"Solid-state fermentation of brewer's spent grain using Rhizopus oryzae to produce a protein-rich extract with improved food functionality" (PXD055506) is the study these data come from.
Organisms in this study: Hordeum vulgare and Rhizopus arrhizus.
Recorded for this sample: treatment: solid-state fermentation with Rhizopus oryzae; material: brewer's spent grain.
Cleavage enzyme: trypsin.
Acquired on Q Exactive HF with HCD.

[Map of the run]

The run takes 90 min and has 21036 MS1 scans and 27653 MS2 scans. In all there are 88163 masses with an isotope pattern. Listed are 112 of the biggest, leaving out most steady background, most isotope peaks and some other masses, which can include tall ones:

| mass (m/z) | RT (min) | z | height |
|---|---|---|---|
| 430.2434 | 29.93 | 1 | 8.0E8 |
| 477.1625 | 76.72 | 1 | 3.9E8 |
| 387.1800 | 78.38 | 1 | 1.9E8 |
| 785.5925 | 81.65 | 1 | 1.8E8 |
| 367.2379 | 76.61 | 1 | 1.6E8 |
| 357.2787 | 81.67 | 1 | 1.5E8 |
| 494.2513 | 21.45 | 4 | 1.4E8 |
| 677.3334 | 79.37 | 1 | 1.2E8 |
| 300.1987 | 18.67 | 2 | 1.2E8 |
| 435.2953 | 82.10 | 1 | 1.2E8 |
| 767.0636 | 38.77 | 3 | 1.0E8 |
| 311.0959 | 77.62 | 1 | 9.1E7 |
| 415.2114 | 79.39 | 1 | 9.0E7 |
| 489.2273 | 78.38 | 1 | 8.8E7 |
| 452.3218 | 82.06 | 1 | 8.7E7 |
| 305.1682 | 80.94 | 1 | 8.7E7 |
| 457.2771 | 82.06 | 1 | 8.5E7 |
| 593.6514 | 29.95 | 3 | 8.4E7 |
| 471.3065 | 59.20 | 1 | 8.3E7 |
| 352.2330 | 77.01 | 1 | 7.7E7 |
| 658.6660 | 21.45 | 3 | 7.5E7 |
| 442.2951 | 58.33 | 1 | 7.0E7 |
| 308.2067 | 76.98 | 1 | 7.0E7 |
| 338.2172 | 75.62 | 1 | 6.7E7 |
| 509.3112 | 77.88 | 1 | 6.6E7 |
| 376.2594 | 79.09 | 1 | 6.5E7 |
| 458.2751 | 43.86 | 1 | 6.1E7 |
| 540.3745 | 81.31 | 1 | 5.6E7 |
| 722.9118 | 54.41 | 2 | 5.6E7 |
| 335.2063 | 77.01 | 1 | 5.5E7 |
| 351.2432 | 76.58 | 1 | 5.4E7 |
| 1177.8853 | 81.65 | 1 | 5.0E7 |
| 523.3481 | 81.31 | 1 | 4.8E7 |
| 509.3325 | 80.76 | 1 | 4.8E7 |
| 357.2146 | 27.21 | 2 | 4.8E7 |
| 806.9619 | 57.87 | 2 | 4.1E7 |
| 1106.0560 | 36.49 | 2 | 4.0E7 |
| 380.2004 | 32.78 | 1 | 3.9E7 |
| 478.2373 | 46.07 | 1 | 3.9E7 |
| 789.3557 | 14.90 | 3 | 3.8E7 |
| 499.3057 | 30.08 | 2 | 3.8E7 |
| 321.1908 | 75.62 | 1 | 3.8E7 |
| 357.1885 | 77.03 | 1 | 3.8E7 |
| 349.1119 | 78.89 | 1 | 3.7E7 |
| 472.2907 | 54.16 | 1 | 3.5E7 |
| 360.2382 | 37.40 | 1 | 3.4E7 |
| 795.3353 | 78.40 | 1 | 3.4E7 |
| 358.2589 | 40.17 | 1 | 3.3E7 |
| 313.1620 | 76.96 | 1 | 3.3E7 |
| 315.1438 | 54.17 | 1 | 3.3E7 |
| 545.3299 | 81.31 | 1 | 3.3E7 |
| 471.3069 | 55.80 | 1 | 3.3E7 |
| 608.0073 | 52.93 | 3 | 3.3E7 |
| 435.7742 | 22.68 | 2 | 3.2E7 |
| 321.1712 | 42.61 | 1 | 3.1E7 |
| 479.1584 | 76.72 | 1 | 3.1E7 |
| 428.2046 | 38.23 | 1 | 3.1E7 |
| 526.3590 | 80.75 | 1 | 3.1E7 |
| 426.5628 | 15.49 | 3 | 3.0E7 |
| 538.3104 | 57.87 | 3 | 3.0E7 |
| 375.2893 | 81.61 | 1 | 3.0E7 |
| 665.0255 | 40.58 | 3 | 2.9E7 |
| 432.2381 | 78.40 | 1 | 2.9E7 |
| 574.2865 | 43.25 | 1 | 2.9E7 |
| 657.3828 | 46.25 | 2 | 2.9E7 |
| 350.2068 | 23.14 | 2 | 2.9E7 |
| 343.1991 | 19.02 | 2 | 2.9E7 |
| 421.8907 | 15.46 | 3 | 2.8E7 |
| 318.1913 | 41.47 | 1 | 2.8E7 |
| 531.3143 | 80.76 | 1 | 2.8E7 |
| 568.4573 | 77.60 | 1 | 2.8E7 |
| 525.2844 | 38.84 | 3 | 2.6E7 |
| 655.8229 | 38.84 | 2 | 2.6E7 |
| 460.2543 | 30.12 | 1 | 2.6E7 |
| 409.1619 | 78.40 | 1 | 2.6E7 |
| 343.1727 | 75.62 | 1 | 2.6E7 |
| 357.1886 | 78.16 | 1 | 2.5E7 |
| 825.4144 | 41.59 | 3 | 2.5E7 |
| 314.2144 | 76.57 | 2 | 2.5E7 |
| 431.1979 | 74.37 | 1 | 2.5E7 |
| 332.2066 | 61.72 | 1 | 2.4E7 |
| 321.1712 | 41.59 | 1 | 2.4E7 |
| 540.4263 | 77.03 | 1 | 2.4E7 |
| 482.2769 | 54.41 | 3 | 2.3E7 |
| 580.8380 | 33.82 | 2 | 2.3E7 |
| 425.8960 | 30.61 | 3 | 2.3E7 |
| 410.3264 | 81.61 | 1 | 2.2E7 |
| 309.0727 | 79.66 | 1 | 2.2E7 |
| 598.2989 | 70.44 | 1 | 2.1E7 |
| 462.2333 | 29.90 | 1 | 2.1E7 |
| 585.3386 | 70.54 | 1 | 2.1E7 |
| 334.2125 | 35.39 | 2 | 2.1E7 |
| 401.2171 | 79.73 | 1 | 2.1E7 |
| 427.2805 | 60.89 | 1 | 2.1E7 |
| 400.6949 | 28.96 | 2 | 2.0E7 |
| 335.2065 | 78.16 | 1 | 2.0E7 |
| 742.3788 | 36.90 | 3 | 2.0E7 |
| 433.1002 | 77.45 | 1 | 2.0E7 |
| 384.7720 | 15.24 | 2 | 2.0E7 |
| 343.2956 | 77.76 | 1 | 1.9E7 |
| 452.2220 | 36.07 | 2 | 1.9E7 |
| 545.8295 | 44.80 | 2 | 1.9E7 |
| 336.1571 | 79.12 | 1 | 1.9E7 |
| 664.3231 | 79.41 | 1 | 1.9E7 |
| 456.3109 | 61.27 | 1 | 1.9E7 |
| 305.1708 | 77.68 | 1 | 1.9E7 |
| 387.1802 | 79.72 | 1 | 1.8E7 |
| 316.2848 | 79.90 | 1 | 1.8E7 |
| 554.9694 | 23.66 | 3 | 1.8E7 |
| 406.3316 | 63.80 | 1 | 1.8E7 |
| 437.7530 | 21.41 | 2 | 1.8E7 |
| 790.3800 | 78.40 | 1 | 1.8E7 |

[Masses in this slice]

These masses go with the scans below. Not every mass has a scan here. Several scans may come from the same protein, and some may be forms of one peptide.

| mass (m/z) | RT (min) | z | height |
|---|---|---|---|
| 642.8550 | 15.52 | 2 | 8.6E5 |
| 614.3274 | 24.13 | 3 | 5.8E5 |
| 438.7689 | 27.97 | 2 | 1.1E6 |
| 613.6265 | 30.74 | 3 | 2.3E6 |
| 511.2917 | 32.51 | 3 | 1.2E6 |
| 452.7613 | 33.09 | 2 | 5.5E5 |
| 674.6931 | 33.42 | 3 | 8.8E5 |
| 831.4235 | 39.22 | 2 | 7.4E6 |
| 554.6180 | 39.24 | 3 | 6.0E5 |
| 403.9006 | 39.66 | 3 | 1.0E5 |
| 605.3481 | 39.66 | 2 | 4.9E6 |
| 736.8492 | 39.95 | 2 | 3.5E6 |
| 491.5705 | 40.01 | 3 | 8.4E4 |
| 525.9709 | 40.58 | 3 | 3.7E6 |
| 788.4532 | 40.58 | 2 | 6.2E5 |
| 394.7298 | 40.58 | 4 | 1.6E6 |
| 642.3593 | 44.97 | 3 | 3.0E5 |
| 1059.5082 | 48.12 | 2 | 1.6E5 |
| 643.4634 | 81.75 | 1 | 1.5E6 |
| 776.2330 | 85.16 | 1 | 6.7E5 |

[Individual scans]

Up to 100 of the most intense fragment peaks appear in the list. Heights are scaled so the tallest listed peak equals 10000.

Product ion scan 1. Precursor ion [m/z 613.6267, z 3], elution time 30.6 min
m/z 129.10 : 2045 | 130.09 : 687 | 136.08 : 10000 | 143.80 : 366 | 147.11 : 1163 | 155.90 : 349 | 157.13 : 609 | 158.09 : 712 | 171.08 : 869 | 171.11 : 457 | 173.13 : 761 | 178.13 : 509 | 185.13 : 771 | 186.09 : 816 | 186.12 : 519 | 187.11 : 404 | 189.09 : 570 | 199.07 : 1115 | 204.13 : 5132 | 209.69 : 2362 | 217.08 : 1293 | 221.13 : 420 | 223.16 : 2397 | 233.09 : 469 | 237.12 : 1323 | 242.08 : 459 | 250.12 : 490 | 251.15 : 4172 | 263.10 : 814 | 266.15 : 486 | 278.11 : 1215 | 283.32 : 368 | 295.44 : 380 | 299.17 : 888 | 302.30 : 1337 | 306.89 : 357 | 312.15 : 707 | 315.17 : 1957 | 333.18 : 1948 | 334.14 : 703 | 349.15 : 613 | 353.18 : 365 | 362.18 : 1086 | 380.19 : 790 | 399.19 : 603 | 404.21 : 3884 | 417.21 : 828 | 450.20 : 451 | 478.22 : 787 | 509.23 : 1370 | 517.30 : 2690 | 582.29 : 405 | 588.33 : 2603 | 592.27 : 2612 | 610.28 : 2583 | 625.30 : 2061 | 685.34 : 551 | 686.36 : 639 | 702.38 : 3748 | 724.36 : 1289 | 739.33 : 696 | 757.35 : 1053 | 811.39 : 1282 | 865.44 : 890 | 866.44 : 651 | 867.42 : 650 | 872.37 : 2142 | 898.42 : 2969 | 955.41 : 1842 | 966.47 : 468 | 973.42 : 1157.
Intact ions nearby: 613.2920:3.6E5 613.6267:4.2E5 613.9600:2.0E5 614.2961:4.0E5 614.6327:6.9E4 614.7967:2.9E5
Labelled peaks: 147.11 y_1; 204.13 y_2; 333.18 y_3; 404.21 y_4; 517.30 y_5; 588.33 y_6; 702.38 y_7; 865.44 y_8; 966.47 y_9; 251.15 b_2; 380.19 b_3; 509.23 b_4; 610.28 b_5; 757.35 b_6; 872.37 b_7; 973.42 b_8; 129.10 y_1-H2O; 130.09 y_1-NH3; 186.12 y_2-H2O; 187.11 y_2-NH3; 315.17 y_3-H2O; 685.34 y_7-NH3; 362.18 b_3-H2O; 592.27 b_5-H2O; 739.33 b_6-H2O; 955.41 b_8-H2O; 223.16 a_2; 582.29 a_5; 157.13 internal AI-CO; 158.09 internal NA-CO; 185.13 internal AI; 186.09 internal NA; 189.09 internal DT-CO; 199.07 internal DT-H2O; 217.08 internal DT; 250.12 internal YN-CO; 263.10 internal FD; 278.11 internal YN; 299.17 internal NAI; 349.15 internal YNA; 450.20 internal TYNA; 136.08 immonium Y
Peptide candidates:
- HLEETFDTYNAIAEGK as its M+1 isotope 0.99

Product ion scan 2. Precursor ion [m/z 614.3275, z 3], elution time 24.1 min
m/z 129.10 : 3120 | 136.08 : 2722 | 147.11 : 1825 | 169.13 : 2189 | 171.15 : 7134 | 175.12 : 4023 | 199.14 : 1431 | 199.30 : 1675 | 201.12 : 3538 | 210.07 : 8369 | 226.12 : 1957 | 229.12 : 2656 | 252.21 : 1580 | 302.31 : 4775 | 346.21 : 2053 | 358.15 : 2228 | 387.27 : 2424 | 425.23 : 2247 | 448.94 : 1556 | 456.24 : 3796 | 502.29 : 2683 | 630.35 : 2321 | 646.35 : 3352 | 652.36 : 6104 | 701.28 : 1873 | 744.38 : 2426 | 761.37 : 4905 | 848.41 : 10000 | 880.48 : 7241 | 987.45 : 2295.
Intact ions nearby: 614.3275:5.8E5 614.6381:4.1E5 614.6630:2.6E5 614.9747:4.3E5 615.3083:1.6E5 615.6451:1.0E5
Labelled peaks: 147.11 y_1; 346.21 y_3; 646.35 y_6; 761.37 y_7; 848.41 y_8; 456.24 b_4; 652.36 b_6; 880.48 b_8; 129.10 y_1-H2O; 201.12 y_2-NH3; 229.12 internal LD
Peptide candidates:
- KPTEPVLDISDSNVQAK 0.99

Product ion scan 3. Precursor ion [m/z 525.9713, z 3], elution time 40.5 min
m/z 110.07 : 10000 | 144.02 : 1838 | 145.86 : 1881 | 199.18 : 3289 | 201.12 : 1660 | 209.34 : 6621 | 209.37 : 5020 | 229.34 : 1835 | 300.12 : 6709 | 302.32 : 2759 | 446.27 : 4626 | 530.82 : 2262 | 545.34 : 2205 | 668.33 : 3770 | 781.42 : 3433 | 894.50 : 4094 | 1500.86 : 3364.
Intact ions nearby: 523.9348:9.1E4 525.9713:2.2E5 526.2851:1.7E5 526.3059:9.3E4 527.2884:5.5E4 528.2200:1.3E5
Labelled peaks: 446.27 y_4; 545.34 y_5; 668.33 b_6; 781.42 b_7; 894.50 b_8; 201.12 a_2; 110.07 immonium H
Peptide candidates:
- DLARPDLIHVLTGR 0.90

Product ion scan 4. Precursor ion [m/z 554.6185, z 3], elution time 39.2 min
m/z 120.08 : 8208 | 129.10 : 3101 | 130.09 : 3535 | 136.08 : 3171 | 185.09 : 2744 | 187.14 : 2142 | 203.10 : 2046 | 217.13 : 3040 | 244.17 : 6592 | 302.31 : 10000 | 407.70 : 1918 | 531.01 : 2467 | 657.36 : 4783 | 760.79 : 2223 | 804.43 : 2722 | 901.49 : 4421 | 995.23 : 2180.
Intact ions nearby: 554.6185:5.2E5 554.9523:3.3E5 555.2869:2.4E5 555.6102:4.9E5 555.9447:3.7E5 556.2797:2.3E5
Labelled peaks: 244.17 y_2; 657.36 y_6; 804.43 y_7; 901.49 y_8; 203.10 b_2; 129.10 y_1-H2O; 130.09 y_1-NH3; 185.09 b_2-H2O; 120.08 immonium F
Peptide candidates:
- TTTLGATDPFNLDAPK 0.90

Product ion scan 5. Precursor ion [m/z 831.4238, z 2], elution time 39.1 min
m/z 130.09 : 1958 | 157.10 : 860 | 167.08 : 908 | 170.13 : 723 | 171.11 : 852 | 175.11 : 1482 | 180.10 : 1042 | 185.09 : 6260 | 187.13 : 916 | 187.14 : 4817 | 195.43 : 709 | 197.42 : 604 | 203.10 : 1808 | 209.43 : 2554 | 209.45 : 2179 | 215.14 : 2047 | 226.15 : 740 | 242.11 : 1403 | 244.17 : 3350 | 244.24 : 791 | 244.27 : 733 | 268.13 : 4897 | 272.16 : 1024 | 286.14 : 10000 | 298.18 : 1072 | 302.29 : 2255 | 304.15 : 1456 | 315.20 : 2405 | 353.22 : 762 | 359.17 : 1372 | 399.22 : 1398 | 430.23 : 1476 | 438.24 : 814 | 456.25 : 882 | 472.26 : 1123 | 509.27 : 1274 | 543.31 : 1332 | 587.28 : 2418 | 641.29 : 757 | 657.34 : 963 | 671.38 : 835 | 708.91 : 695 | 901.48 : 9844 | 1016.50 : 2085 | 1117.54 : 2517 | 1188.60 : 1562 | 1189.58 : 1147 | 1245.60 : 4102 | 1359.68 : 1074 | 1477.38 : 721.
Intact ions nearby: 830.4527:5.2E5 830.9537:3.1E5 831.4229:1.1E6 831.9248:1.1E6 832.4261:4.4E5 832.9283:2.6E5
Same neutral mass as scan 4, at another charge and at about the same time. Shared peaks include that scan's b_2, y_2, y_6 and y_8.
Labelled peaks: 244.17 y_2; 315.20 y_3; 430.23 y_4; 543.31 y_5; 657.34 y_6; 901.48 y_8; 1016.50 y_9; 1117.54 y_10; 1188.60 y_11; 1245.60 y_12; 203.10 b_2; 304.15 b_3; 130.09 y_1-NH3; 226.15 y_2-H2O; 298.18 y_3-NH3; 185.09 b_2-H2O; 286.14 b_3-H2O; 399.22 b_4-H2O; 456.25 b_5-H2O; 175.11 a_2; 171.11 internal LG; 187.14 internal TL-CO; 215.14 internal TL; 272.16 internal TLG; 359.17 internal PFN; 472.26 internal PFNL; 587.28 internal PFNLD
Peptide candidates:
- TTTLGATDPFNLDAPK 0.99

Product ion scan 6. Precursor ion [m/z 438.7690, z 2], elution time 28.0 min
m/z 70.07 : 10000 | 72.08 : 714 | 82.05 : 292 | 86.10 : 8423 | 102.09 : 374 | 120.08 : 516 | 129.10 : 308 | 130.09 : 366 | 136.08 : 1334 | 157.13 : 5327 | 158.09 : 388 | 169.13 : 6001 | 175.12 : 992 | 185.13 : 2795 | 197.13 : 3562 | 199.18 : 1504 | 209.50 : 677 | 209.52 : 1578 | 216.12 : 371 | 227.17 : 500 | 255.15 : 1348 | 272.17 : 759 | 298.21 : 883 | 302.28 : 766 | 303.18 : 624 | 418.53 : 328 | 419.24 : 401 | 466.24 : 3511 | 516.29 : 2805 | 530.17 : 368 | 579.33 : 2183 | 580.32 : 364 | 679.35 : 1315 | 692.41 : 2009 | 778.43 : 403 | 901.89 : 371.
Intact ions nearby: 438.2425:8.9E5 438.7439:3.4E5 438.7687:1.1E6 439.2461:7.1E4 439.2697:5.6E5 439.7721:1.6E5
Labelled peaks: 175.12 y_1; 303.18 y_3; 466.24 y_4; 579.33 y_5; 692.41 y_6; 185.13 b_2; 298.21 b_3; 158.09 y_1-NH3; 157.13 a_2; 199.18 internal IL-CO; 227.17 internal IL; 86.10 immonium L/I; 136.08 immonium Y
Peptide candidates:
- AILIYAGR 0.98

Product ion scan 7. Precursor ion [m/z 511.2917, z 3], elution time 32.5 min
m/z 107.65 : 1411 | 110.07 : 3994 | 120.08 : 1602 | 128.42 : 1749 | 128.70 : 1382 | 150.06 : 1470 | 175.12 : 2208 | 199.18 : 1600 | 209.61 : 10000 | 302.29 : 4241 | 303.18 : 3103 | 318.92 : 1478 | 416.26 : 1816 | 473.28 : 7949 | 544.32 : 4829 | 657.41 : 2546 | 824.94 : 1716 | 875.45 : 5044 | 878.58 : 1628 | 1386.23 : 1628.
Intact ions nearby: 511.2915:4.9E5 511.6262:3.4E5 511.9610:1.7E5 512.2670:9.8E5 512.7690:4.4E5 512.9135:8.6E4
Labelled peaks: 175.12 y_1; 303.18 y_3; 416.26 y_4; 473.28 y_5; 544.32 y_6; 657.41 y_7; 875.45 b_8; 199.18 a_2; 110.07 immonium H
Peptide candidates:
- LLAHPDVELAGLGAR 0.90

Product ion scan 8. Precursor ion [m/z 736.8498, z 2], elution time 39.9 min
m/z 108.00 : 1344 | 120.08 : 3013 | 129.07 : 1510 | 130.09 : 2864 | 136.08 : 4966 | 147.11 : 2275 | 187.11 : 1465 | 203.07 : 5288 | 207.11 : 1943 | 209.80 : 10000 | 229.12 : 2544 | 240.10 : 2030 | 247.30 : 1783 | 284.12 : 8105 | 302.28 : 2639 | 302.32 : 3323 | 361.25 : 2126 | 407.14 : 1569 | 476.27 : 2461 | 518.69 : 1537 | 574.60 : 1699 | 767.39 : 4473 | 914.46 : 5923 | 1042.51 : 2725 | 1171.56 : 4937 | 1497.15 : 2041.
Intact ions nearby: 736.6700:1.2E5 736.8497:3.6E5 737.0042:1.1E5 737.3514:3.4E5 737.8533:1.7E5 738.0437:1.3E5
Labelled peaks: 147.11 y_1; 361.25 y_3; 476.27 y_4; 767.39 y_6; 914.46 y_7; 1042.51 y_8; 1171.56 y_9; 203.07 b_2; 130.09 y_1-NH3; 284.12 b_3-H2O; 187.11 internal SV; 229.12 internal VE; 120.08 immonium F; 136.08 immonium Y
Peptide candidates:
- DSVEQFYQDTLK 0.99

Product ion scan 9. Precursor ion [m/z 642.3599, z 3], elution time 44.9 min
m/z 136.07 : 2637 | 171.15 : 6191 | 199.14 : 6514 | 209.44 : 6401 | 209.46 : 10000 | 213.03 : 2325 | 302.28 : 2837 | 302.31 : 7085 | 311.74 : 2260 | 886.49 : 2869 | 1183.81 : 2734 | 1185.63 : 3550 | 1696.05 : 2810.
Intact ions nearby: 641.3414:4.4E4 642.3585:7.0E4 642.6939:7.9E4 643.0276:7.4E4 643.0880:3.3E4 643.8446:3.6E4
Labelled peaks: 886.49 y_7; 1185.63 y_10; 199.14 b_2; 171.15 a_2; 136.07 immonium Y
Peptide candidates:
- VVVTGNGIGELALHYLNR 0.60
- anything else 0.40

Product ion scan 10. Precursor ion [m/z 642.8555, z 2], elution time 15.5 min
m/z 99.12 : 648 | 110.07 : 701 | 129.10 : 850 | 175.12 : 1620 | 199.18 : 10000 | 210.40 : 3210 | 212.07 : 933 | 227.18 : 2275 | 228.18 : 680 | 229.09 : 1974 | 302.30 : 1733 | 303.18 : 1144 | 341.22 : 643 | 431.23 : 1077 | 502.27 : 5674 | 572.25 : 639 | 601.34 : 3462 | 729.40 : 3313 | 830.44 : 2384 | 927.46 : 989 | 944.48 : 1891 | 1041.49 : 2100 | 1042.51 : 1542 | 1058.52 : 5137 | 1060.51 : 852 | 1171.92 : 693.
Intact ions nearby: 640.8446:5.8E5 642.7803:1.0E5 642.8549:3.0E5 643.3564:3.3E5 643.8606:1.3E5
Labelled peaks: 175.12 y_1; 303.18 y_2; 431.23 y_3; 502.27 y_4; 601.34 y_5; 729.40 y_6; 830.44 y_7; 944.48 y_8; 1058.52 y_9; 227.18 b_2; 341.22 b_3; 927.46 y_8-NH3; 199.18 a_2; 229.09 internal NN
Peptide candidates:
- LINNTQVAQQR 0.99

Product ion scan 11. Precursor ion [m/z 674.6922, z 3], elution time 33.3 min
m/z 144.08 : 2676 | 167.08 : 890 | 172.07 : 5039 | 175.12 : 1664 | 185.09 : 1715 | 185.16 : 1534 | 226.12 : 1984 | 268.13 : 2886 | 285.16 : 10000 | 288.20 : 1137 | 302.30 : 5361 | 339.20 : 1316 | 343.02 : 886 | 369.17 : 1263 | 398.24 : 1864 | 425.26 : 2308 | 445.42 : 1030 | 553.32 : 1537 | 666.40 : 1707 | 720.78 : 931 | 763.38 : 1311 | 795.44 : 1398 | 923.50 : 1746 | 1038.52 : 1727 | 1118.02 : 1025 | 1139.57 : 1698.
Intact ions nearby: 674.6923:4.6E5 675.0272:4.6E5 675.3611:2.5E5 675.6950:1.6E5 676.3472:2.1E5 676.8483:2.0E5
Labelled peaks: 175.12 y_1; 288.20 y_2; 425.26 y_3; 553.32 y_4; 666.40 y_5; 795.44 y_6; 923.50 y_7; 1038.52 y_8; 1139.57 y_9; 763.38 y_13^2; 172.07 b_2; 285.16 b_3; 398.24 b_4; 268.13 b_3-NH3; 144.08 a_2; 167.08 internal PS-H2O; 185.09 internal PS
Peptide candidates:
- NGLLVPSTTTDQELQHLR 0.99

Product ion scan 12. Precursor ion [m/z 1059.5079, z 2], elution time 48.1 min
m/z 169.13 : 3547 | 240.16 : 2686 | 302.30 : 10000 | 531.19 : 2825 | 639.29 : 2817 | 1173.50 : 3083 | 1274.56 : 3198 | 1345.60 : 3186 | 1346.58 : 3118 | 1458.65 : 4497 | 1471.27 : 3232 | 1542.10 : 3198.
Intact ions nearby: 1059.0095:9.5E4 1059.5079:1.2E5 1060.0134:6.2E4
Labelled peaks: 639.29 y_5; 1173.50 y_11; 1274.56 y_12; 1345.60 y_13; 1458.65 y_14
Peptide candidates:
- EYGPVILATGGYAADFTEDK as its M+1 isotope 0.90

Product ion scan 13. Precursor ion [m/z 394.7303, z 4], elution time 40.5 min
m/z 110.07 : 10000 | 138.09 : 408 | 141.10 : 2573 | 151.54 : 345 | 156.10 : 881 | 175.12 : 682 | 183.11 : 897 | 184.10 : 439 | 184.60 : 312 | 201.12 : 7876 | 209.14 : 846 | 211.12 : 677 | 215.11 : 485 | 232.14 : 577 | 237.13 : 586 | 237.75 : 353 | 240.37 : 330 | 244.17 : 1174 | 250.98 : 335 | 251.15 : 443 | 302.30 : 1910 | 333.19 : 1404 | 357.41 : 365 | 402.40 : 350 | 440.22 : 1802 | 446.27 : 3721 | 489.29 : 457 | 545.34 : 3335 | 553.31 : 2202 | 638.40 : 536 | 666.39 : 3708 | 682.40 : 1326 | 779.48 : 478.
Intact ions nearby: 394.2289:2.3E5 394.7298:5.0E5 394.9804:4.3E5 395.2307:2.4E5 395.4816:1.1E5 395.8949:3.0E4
Labelled peaks: 175.12 y_1; 232.14 y_2; 333.19 y_3; 446.27 y_4; 545.34 y_5; 682.40 y_6; 553.31 b_5; 215.11 y_2-NH3; 201.12 a_2; 209.14 internal HV-CO; 237.13 internal HV; 251.15 internal IH; 440.22 internal ARPD; 110.07 immonium H
Peptide candidates:
- DLARPDLIHVLTGR 0.99

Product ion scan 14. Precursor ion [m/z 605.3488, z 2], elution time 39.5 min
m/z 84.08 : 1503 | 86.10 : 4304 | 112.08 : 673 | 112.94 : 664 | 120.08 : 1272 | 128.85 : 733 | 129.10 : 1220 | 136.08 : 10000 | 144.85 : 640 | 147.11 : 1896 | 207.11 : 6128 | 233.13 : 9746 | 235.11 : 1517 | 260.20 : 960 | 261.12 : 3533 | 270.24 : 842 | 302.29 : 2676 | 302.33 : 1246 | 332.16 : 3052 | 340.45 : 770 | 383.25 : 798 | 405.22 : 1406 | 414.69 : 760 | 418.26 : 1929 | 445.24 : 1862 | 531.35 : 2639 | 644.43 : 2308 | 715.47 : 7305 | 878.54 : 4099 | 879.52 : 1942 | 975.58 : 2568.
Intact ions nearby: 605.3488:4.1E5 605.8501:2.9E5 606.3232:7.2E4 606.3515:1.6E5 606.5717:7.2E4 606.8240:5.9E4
Labelled peaks: 147.11 y_1; 260.20 y_2; 418.26 y_4; 531.35 y_5; 644.43 y_6; 715.47 y_7; 878.54 y_8; 975.58 y_9; 235.11 b_2; 332.16 b_3; 129.10 y_1-H2O; 207.11 a_2; 233.13 internal PY-CO; 261.12 internal PY; 445.24 internal PYAI; 84.08 immonium K-NH3; 86.10 immonium L/I; 136.08 immonium Y
Peptide candidates:
- YAPYAIIGTLK 0.99

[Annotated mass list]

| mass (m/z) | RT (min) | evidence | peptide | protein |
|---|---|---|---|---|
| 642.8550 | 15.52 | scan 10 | LINNTQVAQQR | a variant or close relative of fumarate reductase (NADH) (A0A9P7C9L2) |
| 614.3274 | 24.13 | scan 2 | KPTEPVLDISDSNVQAK | Peptidase M24 domain-containing protein (A0A9P6YEN5) |
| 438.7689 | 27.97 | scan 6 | AILIYAGR | fumarate reductase (NADH) (A0A9P7C9L2) |
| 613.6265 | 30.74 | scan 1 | HLEETFDTYNAIAEGK as its M+1 isotope | fumarate reductase (NADH) (A0A9P7C9L2) |
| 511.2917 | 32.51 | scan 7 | LLAHPDVELAGLGAR | Aminomethyltransferase (A0A9P6YAN5) |
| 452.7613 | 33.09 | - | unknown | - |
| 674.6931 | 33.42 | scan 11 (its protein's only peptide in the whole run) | NGLLVPSTTTDQELQHLR | TIF6 (rests on one peptide) |
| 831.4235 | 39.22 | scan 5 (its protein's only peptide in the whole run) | TTTLGATDPFNLDAPK | Uncharacterized protein (A0A9P7BSH0) (rests on one peptide) |
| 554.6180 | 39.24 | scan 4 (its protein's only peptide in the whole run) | TTTLGATDPFNLDAPK | Uncharacterized protein (A0A9P7BSH0) (rests on one peptide) |
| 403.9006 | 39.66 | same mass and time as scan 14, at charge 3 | YAPYAIIGTLK | fumarate reductase (NADH) (A0A9P7C9L2) |
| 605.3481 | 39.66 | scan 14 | YAPYAIIGTLK | fumarate reductase (NADH) (A0A9P7C9L2) |
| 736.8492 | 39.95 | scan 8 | DSVEQFYQDTLK | fumarate reductase (NADH) (A0A9P7C9L2) |
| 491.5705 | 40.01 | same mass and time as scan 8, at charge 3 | DSVEQFYQDTLK | fumarate reductase (NADH) (A0A9P7C9L2) |
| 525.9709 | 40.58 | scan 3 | DLARPDLIHVLTGR | fumarate reductase (NADH) (A0A9P7C9L2) |
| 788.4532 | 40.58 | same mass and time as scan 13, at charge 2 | DLARPDLIHVLTGR | fumarate reductase (NADH) (A0A9P7C9L2) |
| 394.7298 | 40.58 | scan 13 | DLARPDLIHVLTGR | fumarate reductase (NADH) (A0A9P7C9L2) |
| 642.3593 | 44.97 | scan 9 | VVVTGNGIGELALHYLNR (uncertain) | CCT-theta (A0A9P7C942), if the peptide is right |
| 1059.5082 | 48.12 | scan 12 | EYGPVILATGGYAADFTEDK as its M+1 isotope | a variant or close relative of fumarate reductase (NADH) (A0A9P7C9L2) |
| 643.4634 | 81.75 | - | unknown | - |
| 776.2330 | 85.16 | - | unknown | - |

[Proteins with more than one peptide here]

- Scans 1, 3, 6, 8, 10, 12, 13 and 14: 7 peptides of fumarate reductase (NADH) (G6F51_007748, A0A9P7C9L2) or of its close relatives.